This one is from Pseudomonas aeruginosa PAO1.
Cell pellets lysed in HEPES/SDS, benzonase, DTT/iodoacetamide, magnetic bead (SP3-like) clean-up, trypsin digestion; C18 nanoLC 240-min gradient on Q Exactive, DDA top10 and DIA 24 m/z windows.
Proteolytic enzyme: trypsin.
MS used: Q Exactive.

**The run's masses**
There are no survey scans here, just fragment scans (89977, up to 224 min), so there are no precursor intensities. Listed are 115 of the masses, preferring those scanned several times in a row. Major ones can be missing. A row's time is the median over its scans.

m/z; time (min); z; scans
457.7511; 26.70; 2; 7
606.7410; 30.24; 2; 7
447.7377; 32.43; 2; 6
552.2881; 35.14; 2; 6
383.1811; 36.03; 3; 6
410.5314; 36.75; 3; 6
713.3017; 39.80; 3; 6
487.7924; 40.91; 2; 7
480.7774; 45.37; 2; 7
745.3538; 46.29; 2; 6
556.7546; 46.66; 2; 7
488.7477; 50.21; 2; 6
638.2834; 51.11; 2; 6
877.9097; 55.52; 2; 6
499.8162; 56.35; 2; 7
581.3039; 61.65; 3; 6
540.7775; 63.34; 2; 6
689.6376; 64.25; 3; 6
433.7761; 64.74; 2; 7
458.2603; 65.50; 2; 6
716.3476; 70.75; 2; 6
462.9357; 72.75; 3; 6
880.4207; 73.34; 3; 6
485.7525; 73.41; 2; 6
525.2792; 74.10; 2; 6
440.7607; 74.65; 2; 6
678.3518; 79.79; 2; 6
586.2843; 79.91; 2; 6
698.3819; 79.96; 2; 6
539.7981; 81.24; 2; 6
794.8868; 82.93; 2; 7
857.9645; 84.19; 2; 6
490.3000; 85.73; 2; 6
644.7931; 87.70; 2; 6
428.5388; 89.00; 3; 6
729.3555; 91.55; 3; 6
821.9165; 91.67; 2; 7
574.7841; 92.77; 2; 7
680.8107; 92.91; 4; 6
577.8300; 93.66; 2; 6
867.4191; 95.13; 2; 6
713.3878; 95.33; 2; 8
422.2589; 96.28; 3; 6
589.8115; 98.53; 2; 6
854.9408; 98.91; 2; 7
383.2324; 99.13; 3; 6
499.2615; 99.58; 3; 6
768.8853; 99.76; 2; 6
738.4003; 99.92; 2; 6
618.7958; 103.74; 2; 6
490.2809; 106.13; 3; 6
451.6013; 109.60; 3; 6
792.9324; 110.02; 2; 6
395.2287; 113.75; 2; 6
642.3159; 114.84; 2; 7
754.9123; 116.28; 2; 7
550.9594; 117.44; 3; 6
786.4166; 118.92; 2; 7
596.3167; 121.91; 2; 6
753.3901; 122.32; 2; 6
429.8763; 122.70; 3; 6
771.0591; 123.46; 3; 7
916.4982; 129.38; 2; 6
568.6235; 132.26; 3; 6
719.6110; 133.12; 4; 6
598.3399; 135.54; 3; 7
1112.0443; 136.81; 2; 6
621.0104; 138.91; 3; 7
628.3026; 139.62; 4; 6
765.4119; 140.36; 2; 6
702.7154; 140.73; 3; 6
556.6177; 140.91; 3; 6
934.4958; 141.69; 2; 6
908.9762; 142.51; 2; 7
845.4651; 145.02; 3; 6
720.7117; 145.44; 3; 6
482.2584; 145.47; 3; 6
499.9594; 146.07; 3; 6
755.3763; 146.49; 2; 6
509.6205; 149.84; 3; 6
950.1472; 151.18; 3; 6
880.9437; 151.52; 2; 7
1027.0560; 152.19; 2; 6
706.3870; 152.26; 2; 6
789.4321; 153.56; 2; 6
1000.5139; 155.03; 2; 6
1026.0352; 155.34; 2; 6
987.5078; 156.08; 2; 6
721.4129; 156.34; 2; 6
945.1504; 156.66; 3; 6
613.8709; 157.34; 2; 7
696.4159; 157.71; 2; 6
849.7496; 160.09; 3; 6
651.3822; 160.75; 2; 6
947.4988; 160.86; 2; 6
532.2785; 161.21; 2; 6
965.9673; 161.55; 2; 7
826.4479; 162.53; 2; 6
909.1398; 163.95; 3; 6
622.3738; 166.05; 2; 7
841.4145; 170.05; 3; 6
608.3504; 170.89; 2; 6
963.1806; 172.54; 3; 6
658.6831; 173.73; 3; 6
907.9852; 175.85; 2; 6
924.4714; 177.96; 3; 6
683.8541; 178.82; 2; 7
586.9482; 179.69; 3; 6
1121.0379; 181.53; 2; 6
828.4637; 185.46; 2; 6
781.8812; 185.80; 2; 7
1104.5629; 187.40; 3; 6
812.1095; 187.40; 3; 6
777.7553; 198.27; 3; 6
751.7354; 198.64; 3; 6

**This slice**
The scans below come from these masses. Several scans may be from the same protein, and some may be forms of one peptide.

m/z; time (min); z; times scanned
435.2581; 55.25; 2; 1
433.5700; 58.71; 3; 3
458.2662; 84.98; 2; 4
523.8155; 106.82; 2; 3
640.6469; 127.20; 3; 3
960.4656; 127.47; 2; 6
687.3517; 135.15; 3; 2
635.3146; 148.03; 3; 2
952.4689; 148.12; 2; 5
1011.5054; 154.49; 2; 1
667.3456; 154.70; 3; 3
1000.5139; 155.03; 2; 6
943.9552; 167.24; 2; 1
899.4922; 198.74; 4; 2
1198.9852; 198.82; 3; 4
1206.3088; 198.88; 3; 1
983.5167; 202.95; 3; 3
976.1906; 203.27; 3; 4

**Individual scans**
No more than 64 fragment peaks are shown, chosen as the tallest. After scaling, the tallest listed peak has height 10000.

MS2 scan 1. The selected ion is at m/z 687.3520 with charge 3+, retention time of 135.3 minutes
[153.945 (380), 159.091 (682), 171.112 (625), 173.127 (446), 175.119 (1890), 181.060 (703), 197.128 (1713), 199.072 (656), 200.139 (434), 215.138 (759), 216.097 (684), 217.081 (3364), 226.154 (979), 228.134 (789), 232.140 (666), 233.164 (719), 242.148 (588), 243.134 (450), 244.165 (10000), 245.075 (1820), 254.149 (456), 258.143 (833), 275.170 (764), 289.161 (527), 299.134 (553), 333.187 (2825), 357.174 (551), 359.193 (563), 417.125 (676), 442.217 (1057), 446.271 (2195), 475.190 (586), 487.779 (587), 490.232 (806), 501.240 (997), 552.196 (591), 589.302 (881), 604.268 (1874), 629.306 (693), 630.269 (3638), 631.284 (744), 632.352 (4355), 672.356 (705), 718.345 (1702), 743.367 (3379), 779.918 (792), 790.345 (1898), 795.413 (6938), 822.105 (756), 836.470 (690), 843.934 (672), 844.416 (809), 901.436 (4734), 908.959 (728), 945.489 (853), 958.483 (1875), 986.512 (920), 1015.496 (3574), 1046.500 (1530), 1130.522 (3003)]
Candidates:
1. RQTDELTGLTNIEVMDPK 0.99
Interpreted peaks: 226.15: y2-18 | 244.17: y2 | 357.17: int(NIE) | 359.19: y3 | 442.22: b8-18^2+ | 490.23: y4 | 501.24: b4 | 589.30: y5 | 718.35: y6 | 743.37: b6 | 844.42: b7 | 901.44: b8
Likely interfering peptide: DEDGYYWITGR [z=2] - 175.12: y1 | 232.14: y2 | 245.08: b2 | 333.19: y3 | 417.13: b4 | 446.27: y4 | 632.35: y5 | 795.41: y6 | 958.48: y7 | 1015.50: y8 | 1130.52: y9

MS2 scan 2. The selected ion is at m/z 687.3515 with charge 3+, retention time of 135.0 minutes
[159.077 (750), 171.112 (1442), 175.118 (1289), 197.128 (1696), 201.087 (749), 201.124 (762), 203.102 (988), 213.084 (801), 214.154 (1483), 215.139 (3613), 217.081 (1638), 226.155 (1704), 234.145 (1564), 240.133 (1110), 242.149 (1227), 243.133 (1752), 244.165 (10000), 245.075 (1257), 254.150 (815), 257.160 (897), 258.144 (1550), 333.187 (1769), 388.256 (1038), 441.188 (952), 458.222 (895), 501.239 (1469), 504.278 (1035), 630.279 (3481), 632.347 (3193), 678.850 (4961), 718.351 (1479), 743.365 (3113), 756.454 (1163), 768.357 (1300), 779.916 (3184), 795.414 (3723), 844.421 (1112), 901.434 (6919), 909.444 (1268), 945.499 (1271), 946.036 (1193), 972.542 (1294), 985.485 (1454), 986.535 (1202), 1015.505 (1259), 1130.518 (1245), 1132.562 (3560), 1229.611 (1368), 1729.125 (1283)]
Same precursor as scan 1 and at about the same time. Shared peaks include scan 1's b4, b6, b7, b8, y2 and y6.
Candidates:
1. RQTDELTGLTNIEVMDPK 0.90
Interpreted peaks: 226.16: y2-18 | 244.17: y2 | 458.22: int(TNIE) | 501.24: b4 | 630.28: b5 | 718.35: y6 | 743.37: b6 | 844.42: b7 | 901.43: b8 | 1229.61: b11

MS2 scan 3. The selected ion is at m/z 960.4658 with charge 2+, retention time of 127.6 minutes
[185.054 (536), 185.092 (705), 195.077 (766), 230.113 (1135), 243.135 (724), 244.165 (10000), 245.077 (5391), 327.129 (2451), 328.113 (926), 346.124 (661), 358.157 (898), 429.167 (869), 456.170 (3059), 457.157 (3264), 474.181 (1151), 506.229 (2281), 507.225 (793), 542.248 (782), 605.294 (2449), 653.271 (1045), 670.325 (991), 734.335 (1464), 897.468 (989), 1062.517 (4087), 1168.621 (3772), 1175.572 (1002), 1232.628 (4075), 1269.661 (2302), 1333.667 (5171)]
Candidates:
1. QTDELTGLTNIEVM[+15.9949]DPK 0.99
Interpreted peaks: 230.11: b2 | 243.14: int(EL) | 244.17: y2 | 245.08: int(DE) | 327.13: b3-18 | 328.11: b3-17 | 346.12: int(TDE) | 358.16: int(DEL) | 456.17: b4-18 | 457.16: b4-17 | 474.18: b4 | 506.23: y4 | 605.29: y5 | 734.34: y6 | 897.47: y8-64 | 1062.52: y9 | 1168.62: y11-64 | 1232.63: y11 | 1269.66: y12-64 | 1333.67: y12

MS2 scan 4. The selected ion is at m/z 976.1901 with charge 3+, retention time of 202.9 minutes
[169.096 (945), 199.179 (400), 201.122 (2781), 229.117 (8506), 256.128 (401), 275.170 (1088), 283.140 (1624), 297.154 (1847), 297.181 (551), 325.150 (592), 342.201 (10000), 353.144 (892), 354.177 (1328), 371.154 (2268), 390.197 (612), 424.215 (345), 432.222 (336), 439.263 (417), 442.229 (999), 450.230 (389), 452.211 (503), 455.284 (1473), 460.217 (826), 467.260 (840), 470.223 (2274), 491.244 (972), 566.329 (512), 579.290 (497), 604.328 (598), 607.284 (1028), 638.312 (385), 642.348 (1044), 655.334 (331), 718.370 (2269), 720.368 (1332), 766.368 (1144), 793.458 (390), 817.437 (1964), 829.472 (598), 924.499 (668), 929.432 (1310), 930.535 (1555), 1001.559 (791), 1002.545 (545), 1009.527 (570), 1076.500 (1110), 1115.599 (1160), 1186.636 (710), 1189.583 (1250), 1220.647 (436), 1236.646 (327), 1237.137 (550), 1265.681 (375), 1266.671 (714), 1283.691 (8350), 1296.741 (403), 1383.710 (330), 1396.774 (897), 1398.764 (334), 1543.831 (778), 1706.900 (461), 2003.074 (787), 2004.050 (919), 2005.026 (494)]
Candidates:
1. DLLLPGTDVPAQYFLPANALVNLTDGAK 0.99
Interpreted peaks: 169.10: int(PA) | 201.12: a2 | 229.12: b2 | 256.13: int(PGT) | 275.17: y3 | 283.14: int(PAN) | 297.15: int(PAQ) | 342.20: b3 | 354.18: int(PANA) | 371.15: int(PGTD) | 390.20: y4 | 455.28: b4 | 460.22: int(PAQY) | 467.26: int(PANAL) | 470.22: int(PGTDV) | 491.24: y5 | 566.33: int(PANALV) | 604.33: y6 | 607.28: int(PAQYF) | 642.35: y13^2+ | 718.37: y7 | 720.37: int(PAQYFL) | 817.44: y8 | 924.50: b9 | 1001.56: y10 | 1115.60: y11 | 1186.64: y12 | 1220.65: b12 | 1236.65: y24^2+ | 1237.14: y24^2+ M+1 | 1265.68: y13-18 | 1266.67: y13-17 | 1283.69: y13 | 1383.71: b13 | 1396.77: y14 | 1543.83: y15 | 1706.90: y16

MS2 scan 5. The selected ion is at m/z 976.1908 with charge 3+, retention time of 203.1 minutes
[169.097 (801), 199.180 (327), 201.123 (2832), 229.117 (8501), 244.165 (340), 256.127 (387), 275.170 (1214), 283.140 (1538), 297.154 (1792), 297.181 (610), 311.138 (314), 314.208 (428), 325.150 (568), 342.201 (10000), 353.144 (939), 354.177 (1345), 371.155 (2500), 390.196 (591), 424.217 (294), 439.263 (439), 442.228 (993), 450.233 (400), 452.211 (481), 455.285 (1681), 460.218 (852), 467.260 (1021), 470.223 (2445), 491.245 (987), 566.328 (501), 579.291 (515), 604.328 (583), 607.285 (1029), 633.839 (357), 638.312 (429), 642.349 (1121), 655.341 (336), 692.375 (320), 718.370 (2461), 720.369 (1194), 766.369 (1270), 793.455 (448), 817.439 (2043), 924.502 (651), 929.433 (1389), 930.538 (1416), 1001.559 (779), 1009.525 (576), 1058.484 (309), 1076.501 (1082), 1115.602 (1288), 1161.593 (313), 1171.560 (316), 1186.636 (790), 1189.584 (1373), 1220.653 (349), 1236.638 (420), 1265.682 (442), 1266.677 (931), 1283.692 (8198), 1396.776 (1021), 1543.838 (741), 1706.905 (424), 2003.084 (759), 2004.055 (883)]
Same precursor as scan 4 and at about the same time. Shared peaks include scan 4's y11, y12, y13, y13^2+, y14, y15, y16 and y24^2+.
Candidates:
1. DLLLPGTDVPAQYFLPANALVNLTDGAK 0.99
Interpreted peaks: 169.10: int(PA) | 201.12: a2 | 229.12: b2 | 256.13: int(PGT) | 275.17: y3 | 283.14: int(PAN) | 297.15: int(PAQ) | 311.14: int(YF) | 314.21: a3 | 342.20: b3 | 354.18: int(PANA) | 371.16: int(PGTD) | 390.20: y4 | 455.29: b4 | 460.22: int(PAQY) | 467.26: int(PANAL) | 470.22: int(PGTDV) | 491.25: y5 | 566.33: int(PANALV) | 604.33: y6 | 607.29: int(PAQYF) | 633.84: y13-17^2+ | 642.35: y13^2+ | 718.37: y7 | 720.37: int(PAQYFL) | 817.44: y8 | 924.50: b9 | 1001.56: y10 | 1115.60: y11 | 1186.64: y12 | 1220.65: b12 | 1236.64: y24^2+ | 1265.68: y13-18 | 1283.69: y13 | 1396.78: y14 | 1543.84: y15 | 1706.91: y16

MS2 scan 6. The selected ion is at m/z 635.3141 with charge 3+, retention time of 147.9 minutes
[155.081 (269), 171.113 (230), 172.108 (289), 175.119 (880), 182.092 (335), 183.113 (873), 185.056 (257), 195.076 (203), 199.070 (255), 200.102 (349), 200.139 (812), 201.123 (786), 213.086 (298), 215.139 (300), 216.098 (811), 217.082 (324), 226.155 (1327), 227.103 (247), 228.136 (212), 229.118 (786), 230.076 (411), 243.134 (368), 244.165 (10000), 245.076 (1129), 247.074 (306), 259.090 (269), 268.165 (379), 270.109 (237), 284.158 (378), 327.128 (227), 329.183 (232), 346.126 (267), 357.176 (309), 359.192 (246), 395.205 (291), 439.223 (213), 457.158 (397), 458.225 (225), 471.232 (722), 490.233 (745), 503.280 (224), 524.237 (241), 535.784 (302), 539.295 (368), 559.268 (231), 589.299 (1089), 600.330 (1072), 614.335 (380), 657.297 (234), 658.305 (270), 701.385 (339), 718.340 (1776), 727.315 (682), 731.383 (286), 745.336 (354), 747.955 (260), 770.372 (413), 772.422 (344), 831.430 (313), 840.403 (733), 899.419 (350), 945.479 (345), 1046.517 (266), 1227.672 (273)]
Compared with scan 3, this peptide measures about 16.00 Da lighter. Shared peaks include scan 3's y2. Moved by the same mass: that scan's y4 to 490.23, y5 to 589.30, y6 to 718.34, y9 to 1046.52.
Candidates:
1. QTDELTGLTNIEVMDPK 0.99
Interpreted peaks: 171.11: int(GL) | 199.07: int(TD-18) | 200.14: int(NI-28) | 201.12: int(EV-28) | 213.09: b2-17 | 215.14: int(LT) | 216.10: int(TN) | 217.08: int(TD) | 226.16: y2-18 | 228.14: int(NI) | 229.12: int(EV) | 243.13: int(EL) | 244.17: y2 | 245.08: int(DE) | 247.07: int(MD) | 327.13: b3-18 | 329.18: int(LTN) | 346.13: int(TDE) | 357.18: int(NIE) | 359.19: y3 | 457.16: b4-17 | 458.23: int(TNIE) | 490.23: y4 | 589.30: y5 | 718.34: y6 | 745.34: b7 | 831.43: y7 | 840.40: b8-18 | 1046.52: y9

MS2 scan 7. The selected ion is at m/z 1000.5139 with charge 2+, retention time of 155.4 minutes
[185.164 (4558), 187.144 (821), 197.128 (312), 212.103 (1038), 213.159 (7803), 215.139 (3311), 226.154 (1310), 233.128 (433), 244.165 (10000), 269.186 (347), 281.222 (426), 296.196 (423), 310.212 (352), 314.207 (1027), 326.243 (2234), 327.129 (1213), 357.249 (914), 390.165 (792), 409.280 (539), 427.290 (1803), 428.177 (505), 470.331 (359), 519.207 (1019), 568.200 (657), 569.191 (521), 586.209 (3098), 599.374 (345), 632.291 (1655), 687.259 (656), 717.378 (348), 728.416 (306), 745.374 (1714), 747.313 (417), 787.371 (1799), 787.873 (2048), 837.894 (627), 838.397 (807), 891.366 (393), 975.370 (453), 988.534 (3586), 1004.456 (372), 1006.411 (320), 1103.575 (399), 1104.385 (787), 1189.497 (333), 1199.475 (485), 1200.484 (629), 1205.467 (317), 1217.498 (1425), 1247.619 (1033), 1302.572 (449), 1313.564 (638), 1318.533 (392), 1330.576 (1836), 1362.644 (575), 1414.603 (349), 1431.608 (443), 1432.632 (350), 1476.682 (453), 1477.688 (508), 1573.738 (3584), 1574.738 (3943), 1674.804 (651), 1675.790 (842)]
Candidates:
1. LVITPNDGSDPYEELIPK 0.99
Interpreted peaks: 185.16: a2 | 187.14: int(IT-28) | 197.13: int(IT-18) | 212.10: int(PN) | 213.16: b2 | 215.14: int(IT) | 226.15: y2-18 | 244.17: y2 | 296.20: int(VIT-18) | 314.21: int(VIT) | 326.24: b3 | 327.13: int(PND) | 357.25: y3 | 390.17: int(PYE) | 409.28: b4-18 | 427.29: b4 | 428.18: int(TPND) | 470.33: y4 | 519.21: int(PYEE) | 586.21: int(PNDGSD) | 599.37: y5 | 632.29: int(PYEEL) | 728.42: y6 | 745.37: int(PYEELI) | 787.37: y14^2+ | 787.87: y14^2+ M+1 | 837.89: y15^2+ | 838.40: y15^2+ M+1 | 988.53: y8 | 1247.62: y11 | 1362.64: y12 | 1476.68: y13 | 1477.69: y13 M+1 | 1573.74: y14 | 1574.74: y14 M+1

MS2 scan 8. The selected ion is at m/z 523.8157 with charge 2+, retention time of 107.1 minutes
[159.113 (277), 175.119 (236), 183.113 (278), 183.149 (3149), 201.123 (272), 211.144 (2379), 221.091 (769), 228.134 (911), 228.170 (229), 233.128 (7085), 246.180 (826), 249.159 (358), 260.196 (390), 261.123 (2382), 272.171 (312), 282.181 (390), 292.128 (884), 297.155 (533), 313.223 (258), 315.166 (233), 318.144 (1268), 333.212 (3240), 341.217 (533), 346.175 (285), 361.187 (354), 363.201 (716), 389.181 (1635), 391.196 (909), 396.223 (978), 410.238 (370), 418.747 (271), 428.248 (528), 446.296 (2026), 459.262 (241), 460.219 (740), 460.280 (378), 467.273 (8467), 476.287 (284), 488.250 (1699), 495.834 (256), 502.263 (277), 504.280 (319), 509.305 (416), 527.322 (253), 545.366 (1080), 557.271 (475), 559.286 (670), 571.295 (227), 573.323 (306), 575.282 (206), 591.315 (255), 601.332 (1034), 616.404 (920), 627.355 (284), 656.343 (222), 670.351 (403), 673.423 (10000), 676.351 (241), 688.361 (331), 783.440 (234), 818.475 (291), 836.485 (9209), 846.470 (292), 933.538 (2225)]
Candidates:
1. LPYGAVISVK 0.99
Interpreted peaks: 183.11: int(IS-18) | 183.15: a2 | 201.12: int(IS) | 211.14: b2 | 221.09: int(YG) | 228.13: int(GAV) | 228.17: y2-18 | 233.13: int(PY-28) | 246.18: y2 | 261.12: int(PY) | 292.13: int(YGA) | 318.14: int(PYG) | 333.21: y3 | 341.22: int(GAVI) | 389.18: int(PYGA) | 391.20: int(YGAV) | 418.75: y8^2+ | 446.30: y4 | 467.27: y9^2+ | 488.25: int(PYGAV) | 502.26: b5 | 545.37: y5 | 601.33: b6 | 616.40: y6 | 673.42: y7 | 783.44: b8-18 | 818.48: y8-18 | 836.49: y8 | 933.54: y9

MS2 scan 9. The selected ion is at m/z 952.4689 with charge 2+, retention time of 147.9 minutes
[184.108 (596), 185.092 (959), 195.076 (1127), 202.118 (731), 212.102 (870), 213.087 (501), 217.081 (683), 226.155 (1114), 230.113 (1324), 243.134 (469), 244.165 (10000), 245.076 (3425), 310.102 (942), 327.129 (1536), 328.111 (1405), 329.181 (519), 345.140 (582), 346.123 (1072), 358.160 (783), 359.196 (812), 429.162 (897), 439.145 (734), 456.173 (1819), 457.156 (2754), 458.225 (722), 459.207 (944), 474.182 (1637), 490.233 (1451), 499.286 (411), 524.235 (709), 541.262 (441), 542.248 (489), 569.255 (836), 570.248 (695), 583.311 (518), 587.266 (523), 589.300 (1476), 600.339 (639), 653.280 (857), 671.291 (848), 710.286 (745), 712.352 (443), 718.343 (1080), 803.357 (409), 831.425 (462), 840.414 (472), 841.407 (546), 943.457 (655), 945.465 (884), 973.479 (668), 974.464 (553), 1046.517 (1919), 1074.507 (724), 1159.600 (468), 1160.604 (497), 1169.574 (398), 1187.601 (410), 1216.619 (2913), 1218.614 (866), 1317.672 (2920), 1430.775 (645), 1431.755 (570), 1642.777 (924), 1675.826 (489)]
The same neutral mass as scan 6, in a different charge state and at about the same time. Recurring here: scan 6's y2, y3, y4, y5, y6, y7 and y9.
Candidates:
1. QTDELTGLTNIEVMDPK 0.99
Interpreted peaks: 202.12: a2 | 212.10: b2-18 | 213.09: b2-17 | 217.08: int(TD) | 226.16: y2-18 | 230.11: b2 | 243.13: int(EL) | 244.17: y2 | 245.08: int(DE) | 327.13: b3-18 | 328.11: b3-17 | 329.18: int(LTN) | 345.14: b3 | 346.12: int(TDE) | 358.16: int(DEL) | 359.20: y3 | 456.17: b4-18 | 457.16: b4-17 | 458.23: int(TNIE) | 459.21: int(TDEL) | 474.18: b4 | 490.23: y4 | 569.26: b5-18 | 587.27: b5 | 589.30: y5 | 671.29: b6-17 | 718.34: y6 | 831.43: y7 | 840.41: b8-18 | 943.46: p-18^2+ | 945.47: y8 | 1046.52: y9 | 1159.60: y10 | 1160.60: y10 M+1 | 1169.57: b11-17 | 1216.62: y11 | 1317.67: y12

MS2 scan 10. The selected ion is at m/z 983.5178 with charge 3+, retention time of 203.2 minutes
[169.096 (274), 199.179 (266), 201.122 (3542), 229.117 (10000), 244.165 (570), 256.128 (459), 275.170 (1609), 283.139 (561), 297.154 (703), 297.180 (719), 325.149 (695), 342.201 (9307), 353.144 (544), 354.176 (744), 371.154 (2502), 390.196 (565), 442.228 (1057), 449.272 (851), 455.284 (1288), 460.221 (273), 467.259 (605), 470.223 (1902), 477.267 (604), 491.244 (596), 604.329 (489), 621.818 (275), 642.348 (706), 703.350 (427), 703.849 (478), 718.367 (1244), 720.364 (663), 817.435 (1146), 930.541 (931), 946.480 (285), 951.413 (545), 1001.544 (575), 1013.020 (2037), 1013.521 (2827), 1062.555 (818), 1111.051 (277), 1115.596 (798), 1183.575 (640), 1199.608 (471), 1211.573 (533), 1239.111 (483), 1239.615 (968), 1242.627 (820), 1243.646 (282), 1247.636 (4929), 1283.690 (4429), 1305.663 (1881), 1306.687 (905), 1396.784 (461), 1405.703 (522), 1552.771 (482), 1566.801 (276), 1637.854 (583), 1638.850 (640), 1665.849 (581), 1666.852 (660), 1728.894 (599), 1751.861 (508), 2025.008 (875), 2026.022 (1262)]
Candidates: unknown

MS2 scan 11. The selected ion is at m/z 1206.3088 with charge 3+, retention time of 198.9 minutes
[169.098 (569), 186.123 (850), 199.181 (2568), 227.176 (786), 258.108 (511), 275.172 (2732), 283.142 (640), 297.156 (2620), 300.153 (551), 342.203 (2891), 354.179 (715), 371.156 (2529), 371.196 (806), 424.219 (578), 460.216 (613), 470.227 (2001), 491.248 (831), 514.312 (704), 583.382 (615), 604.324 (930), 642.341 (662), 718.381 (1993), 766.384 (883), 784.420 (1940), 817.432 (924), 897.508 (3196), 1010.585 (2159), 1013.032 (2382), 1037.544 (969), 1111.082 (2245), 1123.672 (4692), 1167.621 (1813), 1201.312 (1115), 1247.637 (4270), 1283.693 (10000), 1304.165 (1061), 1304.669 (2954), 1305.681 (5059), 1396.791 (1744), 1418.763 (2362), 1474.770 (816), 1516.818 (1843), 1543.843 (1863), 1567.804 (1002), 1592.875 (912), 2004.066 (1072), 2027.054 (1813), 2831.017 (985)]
Candidates: unassigned

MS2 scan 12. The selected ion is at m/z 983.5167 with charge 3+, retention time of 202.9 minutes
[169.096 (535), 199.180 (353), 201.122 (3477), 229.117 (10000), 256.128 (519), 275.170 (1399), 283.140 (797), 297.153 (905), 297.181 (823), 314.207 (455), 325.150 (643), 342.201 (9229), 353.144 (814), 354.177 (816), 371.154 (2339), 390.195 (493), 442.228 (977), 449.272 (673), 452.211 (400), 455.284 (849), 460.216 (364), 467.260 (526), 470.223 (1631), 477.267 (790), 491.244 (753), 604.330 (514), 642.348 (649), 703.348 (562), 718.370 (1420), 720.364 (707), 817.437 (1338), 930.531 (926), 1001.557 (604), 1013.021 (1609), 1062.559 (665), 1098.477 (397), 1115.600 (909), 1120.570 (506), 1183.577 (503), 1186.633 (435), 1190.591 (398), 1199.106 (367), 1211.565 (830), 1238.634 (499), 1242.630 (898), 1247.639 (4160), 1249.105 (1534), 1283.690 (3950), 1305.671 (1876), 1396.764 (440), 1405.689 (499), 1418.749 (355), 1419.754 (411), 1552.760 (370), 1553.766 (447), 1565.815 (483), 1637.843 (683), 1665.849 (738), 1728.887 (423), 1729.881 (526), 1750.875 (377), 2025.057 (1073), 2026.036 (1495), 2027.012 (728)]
Candidates: none found

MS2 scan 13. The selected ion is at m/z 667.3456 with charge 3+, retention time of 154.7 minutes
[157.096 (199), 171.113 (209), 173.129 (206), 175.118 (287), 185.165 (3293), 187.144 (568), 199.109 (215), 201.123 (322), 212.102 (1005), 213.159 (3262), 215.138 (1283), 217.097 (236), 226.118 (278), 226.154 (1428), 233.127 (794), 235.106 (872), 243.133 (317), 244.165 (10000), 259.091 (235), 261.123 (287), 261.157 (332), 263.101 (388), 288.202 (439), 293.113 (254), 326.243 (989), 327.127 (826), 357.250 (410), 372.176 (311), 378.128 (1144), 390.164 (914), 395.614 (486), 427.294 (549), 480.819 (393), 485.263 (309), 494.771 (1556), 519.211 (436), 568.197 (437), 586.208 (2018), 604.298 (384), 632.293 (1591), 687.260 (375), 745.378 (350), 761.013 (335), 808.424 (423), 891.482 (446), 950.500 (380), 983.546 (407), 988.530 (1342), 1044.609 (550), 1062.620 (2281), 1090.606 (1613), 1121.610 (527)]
Same neutral mass as scan 7, in a different charge state. Recurring here: scan 7's b2, b3, b4, y2, y3 and y8.
Candidates:
1. LVITPNDGSDPYEELIPK 0.90
Interpreted peaks: 171.11: int(TP-28) | 185.17: a2 | 187.14: int(IT-28) | 199.11: int(TP) | 212.10: int(PN) | 213.16: b2 | 215.14: int(IT) | 226.15: y2-18 | 233.13: int(PY-28) | 243.13: int(EL) | 244.17: y2 | 259.09: int(EE) | 261.12: int(PY) | 293.11: int(YE) | 326.24: b3 | 327.13: int(PND) | 357.25: y3 | 372.18: int(EEL) | 390.16: int(PYE) | 427.29: b4 | 485.26: int(EELI) | 494.77: y8^2+ | 519.21: int(PYEE) | 586.21: int(PNDGSD) | 632.29: int(PYEEL) | 745.38: int(PYEELI) | 891.48: y7 | 988.53: y8

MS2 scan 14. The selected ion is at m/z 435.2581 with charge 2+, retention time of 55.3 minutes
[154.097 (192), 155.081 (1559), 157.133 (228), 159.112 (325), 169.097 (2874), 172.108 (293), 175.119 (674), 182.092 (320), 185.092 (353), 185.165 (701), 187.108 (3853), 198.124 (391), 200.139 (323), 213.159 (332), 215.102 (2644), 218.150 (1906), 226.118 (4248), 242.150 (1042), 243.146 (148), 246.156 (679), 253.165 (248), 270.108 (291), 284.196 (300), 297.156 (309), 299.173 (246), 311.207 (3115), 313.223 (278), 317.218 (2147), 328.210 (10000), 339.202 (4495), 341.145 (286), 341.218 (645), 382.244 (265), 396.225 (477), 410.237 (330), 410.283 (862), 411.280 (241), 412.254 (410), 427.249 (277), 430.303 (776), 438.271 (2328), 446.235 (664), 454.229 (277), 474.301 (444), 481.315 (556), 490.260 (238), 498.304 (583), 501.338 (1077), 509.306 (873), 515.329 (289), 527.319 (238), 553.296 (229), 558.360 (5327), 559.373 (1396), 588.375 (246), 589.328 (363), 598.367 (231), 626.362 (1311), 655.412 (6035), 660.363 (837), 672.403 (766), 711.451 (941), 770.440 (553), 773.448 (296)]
Candidates:
1. VDPGAIVAK 0.99
Interpreted peaks: 155.08: int(PG) | 185.17: int(IV-28) | 187.11: a2 | 200.14: y2-18 | 213.16: int(IV) | 215.10: b2 | 218.15: y2 | 226.12: int(PGA) | 242.15: int(GAI) | 270.11: int(DPG) | 284.20: int(AIV) | 317.22: y3 | 328.21: y7^2+ | 339.20: int(PGAI) | 341.15: int(DPGA) | 341.22: int(GAIV) | 430.30: y4 | 438.27: int(PGAIV) | 501.34: y5 | 509.31: int(PGAIVA) | 553.30: b6 | 558.36: y6 | 655.41: y7 | 770.44: y8

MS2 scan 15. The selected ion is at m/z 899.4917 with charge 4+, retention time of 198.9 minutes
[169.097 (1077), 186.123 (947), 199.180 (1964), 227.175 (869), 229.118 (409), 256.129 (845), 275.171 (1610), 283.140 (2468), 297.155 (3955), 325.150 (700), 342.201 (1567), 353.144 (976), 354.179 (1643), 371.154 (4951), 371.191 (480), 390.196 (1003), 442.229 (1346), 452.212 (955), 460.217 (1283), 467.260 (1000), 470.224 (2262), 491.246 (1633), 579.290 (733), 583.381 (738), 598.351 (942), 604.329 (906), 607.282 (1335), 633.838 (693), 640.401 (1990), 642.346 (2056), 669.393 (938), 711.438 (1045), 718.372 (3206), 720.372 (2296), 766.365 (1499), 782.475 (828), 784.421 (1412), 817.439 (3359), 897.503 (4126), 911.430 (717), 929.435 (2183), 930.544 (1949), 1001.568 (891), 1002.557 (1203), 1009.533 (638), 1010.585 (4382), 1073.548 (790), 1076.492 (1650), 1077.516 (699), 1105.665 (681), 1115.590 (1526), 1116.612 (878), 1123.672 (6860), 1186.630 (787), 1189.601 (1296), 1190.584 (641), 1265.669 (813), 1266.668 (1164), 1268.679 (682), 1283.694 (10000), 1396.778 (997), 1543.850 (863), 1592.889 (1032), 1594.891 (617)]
Relative to scan 5, the neutral mass is about 668.39 Da heavier. The peaks in common include scan 5's y7, y8, y10, y12, y13, y13^2+, y14 and y15. Moved by the same mass: that scan's b2 to 897.50 (b9 here), b3 to 1010.59 (b10 here), b4 to 1123.67 (b11 here), b9 to 1592.89 (b16 here).
Candidates:
1. LIDAAGKDLLLPGTDVPAQYFLPANALVNLTDGAK 0.99
Interpreted peaks: 169.10: int(PA) | 186.12: int(GK) | 199.18: a2 | 227.18: b2 | 229.12: int(ID) | 256.13: int(PGT) | 275.17: y3 | 283.14: int(PAN) | 297.16: int(PAQ) | 342.20: b3 | 354.18: int(PANA) | 371.15: int(PGTD) | 371.19: int(IDAA) | 390.20: y4 | 460.22: int(PAQY) | 467.26: int(PANAL) | 470.22: int(PGTDV) | 491.25: y5 | 604.33: y6 | 633.84: y13-17^2+ | 642.35: y13^2+ | 669.39: b7 | 718.37: y7 | 720.37: int(PAQYFL) | 784.42: b8 | 817.44: y8 | 897.50: b9 | 1001.57: y10 | 1010.59: b10 | 1105.67: b11-18 | 1123.67: b11 | 1186.63: y12 | 1266.67: y13-17 | 1283.69: y13 | 1396.78: y14 | 1543.85: y15 | 1592.89: b16

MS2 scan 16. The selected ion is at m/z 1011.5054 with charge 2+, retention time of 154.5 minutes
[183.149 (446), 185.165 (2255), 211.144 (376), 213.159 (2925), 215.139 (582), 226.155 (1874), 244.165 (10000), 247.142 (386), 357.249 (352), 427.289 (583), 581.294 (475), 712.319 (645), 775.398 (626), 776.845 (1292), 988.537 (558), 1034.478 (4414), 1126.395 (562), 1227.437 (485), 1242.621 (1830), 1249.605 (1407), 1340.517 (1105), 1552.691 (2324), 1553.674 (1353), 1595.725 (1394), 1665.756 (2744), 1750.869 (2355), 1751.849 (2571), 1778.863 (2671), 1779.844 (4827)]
Candidates:
1. LVITPNDGSDPYEELIPK plus a sodium ion in place of a proton (+21.982 Da), site not determined 0.40
Interpreted peaks: 183.15: int(IP-28) | 185.17: a2 | 211.14: int(IP) | 213.16: b2 | 215.14: int(IT) | 226.16: y2-18 | 244.17: y2 | 357.25: y3 | 427.29: b4 | 775.40: b7 | 988.54: y8 | 1034.48: b10 | 1552.69: b14 | 1595.73: y14 | 1665.76: b15 | 1778.86: b16

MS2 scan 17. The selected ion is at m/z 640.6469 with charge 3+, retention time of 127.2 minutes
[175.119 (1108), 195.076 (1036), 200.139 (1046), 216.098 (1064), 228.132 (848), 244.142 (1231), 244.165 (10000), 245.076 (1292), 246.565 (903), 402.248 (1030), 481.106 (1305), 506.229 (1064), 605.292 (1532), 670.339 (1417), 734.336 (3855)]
Same neutral mass as scan 3, in a different charge state and at about the same time. Shared peaks include that scan's y2, y4, y5 and y6.
Candidates:
1. QTDELTGLTNIEVM[+15.9949]DPK 0.90
Interpreted peaks: 200.14: int(NI-28) | 216.10: int(TN) | 228.13: int(NI) | 244.17: y2 | 245.08: int(DE) | 506.23: y4 | 605.29: y5 | 670.34: y6-64 | 734.34: y6

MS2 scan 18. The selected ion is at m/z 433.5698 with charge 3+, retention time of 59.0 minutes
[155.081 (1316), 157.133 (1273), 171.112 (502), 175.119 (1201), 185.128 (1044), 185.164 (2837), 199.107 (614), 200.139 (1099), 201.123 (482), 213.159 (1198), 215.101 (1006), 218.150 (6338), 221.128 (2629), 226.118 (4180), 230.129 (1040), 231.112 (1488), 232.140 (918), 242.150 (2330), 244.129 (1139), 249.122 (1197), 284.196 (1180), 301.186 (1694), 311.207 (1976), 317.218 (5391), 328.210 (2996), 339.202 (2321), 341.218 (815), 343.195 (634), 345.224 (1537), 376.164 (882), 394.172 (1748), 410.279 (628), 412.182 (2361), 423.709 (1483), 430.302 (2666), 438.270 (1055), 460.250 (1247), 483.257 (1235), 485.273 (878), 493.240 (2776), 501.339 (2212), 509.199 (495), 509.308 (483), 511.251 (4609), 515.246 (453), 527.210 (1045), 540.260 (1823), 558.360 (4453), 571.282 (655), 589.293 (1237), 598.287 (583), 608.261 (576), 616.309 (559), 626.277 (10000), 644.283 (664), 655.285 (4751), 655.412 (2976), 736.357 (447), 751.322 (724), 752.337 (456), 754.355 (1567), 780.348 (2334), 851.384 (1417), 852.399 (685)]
Compared with scan 14, the neutral mass is about 429.19 Da heavier. The peaks in common include scan 14's y2, y3, y4, y5, y6, y7 and y7^2+. Shifted by that mass: scan 14's b2 to 644.28 (b6 here).
Candidates:
1. EGDKVDPGAIVAK 0.99
Interpreted peaks: 155.08: int(PG) | 157.13: int(AI-28) | 171.11: int(VA) | 185.13: int(AI) | 185.16: int(IV-28) | 200.14: y2-18 | 201.12: y2-17 | 213.16: int(IV) | 215.10: int(VD) | 218.15: y2 | 226.12: int(PGA) | 242.15: int(GAI) | 244.13: int(DK) | 284.20: int(AIV) | 317.22: y3 | 328.21: y7^2+ | 339.20: int(PGAI) | 341.22: int(GAIV) | 343.20: int(DKV) | 412.18: b4-18 | 430.30: y4 | 438.27: int(PGAIV) | 501.34: y5 | 509.31: int(PGAIVA) | 511.25: b5-18 | 558.36: y6 | 626.28: b6-18 | 644.28: b6 | 655.41: y7 | 780.35: b8-18 | 851.38: b9-18

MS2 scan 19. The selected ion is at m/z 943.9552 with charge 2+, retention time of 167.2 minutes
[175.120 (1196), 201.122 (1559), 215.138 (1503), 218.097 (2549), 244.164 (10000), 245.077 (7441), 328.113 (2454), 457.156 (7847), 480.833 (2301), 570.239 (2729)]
Compared with scan 9, the neutral mass is about 17.03 Da lighter. Shared peaks include that scan's y2. Shifted by that mass: that scan's b3 to 328.11, b4 to 457.16, b5 to 570.24.
Candidates:
1. [-17.0265]-QTDELTGLTNIEVMDPK 0.90
Interpreted peaks: 215.14: int(LT) | 244.16: y2 | 245.08: int(DE) | 328.11: b3 | 457.16: b4 | 570.24: b5

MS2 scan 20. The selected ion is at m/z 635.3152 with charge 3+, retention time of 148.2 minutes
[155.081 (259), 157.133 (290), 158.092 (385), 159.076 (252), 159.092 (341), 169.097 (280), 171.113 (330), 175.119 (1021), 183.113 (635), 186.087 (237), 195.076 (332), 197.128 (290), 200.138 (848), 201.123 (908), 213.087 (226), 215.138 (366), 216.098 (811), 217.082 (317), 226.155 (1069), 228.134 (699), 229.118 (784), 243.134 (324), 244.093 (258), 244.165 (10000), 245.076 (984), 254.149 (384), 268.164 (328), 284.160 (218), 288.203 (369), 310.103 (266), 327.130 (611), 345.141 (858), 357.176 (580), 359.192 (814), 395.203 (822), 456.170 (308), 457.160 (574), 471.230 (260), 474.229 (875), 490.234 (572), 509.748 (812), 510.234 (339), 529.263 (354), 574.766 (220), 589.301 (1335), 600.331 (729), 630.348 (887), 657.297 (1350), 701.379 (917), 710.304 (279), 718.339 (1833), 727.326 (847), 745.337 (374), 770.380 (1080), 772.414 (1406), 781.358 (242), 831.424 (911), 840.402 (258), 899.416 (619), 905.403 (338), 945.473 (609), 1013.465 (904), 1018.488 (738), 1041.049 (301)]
The same neutral mass as scan 9, in a different charge state and at about the same time. The peaks in common include scan 9's b3, y2, y3, y4, y5, y6, y7 and y8.
Candidates:
1. QTDELTGLTNIEVMDPK 0.99
Interpreted peaks: 159.08: int(TG) | 171.11: int(GL) | 197.13: int(LT-18) | 200.14: int(NI-28) | 201.12: int(EV-28) | 213.09: b2-17 | 215.14: int(LT) | 216.10: int(TN) | 217.08: int(TD) | 226.16: y2-18 | 228.13: int(NI) | 229.12: int(EV) | 243.13: int(EL) | 244.17: y2 | 245.08: int(DE) | 327.13: b3-18 | 345.14: b3 | 357.18: int(NIE) | 359.19: y3 | 456.17: b4-18 | 457.16: b4-17 | 490.23: y4 | 589.30: y5 | 718.34: y6 | 727.33: b7-18 | 745.34: b7 | 831.42: y7 | 840.40: b8-18 | 945.47: y8
Likely interfering peptide: M[+15.9949]NKSELIDAIAASADIPK [z=3] - 630.35: y6 | 701.38: y7 | 772.41: y8 | 1018.49: b9

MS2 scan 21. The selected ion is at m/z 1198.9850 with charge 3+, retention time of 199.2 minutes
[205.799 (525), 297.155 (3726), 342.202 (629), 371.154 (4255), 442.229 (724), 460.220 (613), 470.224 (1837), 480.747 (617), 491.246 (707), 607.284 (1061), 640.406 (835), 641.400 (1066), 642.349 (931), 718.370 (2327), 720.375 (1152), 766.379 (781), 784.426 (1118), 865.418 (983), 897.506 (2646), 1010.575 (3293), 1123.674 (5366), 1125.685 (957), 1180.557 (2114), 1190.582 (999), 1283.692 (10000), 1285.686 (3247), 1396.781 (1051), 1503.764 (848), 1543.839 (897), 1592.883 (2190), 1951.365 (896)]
The same neutral mass as scan 15, in a different charge state and at about the same time. The peaks in common include scan 15's b11, b16, y5, y7, y13, y13^2+, y14 and y15.
Candidates:
1. LIDAAGKDLLLPGTDVPAQYFLPANALVNLTDGAK 0.90
Interpreted peaks: 297.16: int(PAQ) | 342.20: b3 | 371.15: int(PGTD) | 460.22: int(PAQY) | 470.22: int(PGTDV) | 491.25: y5 | 607.28: int(PAQYF) | 642.35: y13^2+ | 718.37: y7 | 720.38: int(PAQYFL) | 784.43: b8 | 897.51: b9 | 1010.58: b10 | 1123.67: b11 | 1283.69: y13 | 1396.78: y14 | 1543.84: y15 | 1592.88: b16

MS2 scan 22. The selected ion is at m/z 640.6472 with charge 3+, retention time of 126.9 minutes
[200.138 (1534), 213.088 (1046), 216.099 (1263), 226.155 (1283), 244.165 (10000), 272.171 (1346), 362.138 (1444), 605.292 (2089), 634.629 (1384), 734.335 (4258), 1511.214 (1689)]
Same precursor as scan 17 and at about the same time. Recurring here: that scan's y2, y5 and y6.
Candidates:
1. QTDELTGLTNIEVM[+15.9949]DPK 0.60
Interpreted peaks: 213.09: b2-17 | 216.10: int(TN) | 226.16: y2-18 | 244.17: y2 | 362.14: int(VM[+15.9949]D) | 605.29: y5 | 734.34: y6

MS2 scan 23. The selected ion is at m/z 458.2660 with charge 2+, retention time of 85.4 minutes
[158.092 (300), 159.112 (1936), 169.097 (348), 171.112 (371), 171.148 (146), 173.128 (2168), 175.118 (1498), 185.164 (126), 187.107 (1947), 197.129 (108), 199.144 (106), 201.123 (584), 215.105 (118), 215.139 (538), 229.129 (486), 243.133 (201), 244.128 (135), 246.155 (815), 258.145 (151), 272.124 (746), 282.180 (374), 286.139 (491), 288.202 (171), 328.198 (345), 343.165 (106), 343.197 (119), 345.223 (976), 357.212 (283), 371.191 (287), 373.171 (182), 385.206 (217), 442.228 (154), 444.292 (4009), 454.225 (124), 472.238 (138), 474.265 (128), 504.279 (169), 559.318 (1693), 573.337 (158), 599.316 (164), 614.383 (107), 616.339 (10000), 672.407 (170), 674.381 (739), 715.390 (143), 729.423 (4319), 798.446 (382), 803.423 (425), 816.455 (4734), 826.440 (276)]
Candidates:
1. VSIGDVVAR 0.99
Interpreted peaks: 158.09: y1-17 | 159.11: a2 | 169.10: b2-18 | 171.11: int(IG) | 171.15: int(VV-28) | 173.13: int(SI-28) | 175.12: y1 | 187.11: b2 | 199.14: int(VV) | 201.12: int(SI) | 229.13: y2-17 | 246.16: y2 | 258.15: int(SIG) | 272.12: int(GDV) | 282.18: b3-18 | 286.14: int(IGD) | 328.20: y3-17 | 345.22: y3 | 357.21: b4 | 371.19: int(GDVV) | 373.17: int(SIGD) | 385.21: int(IGDV) | 444.29: y4 | 454.23: b5-18 | 472.24: b5 | 559.32: y5 | 599.32: y6-17 | 616.34: y6 | 729.42: y7 | 798.45: y8-18 | 816.46: y8

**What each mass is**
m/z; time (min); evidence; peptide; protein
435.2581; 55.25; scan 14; VDPGAIVAK; rpoC
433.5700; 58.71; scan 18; EGDKVDPGAIVAK; rpoC
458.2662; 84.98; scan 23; VSIGDVVAR; rpoC
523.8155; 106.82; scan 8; LPYGAVISVK; rpoC
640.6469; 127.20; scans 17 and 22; QTDELTGLTNIEVM[+15.9949]DPK; rpoC
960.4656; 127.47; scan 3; QTDELTGLTNIEVM[+15.9949]DPK; rpoC
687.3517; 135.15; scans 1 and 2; RQTDELTGLTNIEVMDPK; rpoC
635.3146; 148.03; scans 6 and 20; QTDELTGLTNIEVMDPK; rpoC
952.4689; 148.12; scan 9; QTDELTGLTNIEVMDPK; rpoC
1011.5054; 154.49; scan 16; LVITPNDGSDPYEELIPK plus a sodium ion in place of a proton (+21.982 Da), site not determined (only a guess); rpoC, if the peptide is right
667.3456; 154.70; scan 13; LVITPNDGSDPYEELIPK; rpoC
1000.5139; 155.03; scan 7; LVITPNDGSDPYEELIPK; rpoC
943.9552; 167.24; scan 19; [-17.0265]-QTDELTGLTNIEVMDPK; rpoC
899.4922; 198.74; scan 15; LIDAAGKDLLLPGTDVPAQYFLPANALVNLTDGAK; rpoC
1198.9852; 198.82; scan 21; LIDAAGKDLLLPGTDVPAQYFLPANALVNLTDGAK; rpoC
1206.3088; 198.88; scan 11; not assigned; -
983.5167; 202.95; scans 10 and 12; not assigned; -
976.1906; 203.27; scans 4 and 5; DLLLPGTDVPAQYFLPANALVNLTDGAK; rpoC

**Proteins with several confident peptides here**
- Scans 1, 2, 3, 4, 5, 6, 7, 8, 9, 13, 14, 15, 17, 18, 19, 20, 21 and 23: 9 peptides of DNA-directed RNA polymerase subunit beta' (rpoC, Q9HWC9). These scans cover residues 997-1019, 1048-1065, 1080-1123 and 1175-1192 of its 1399 residues. Scans 16 and 22 may belong here too.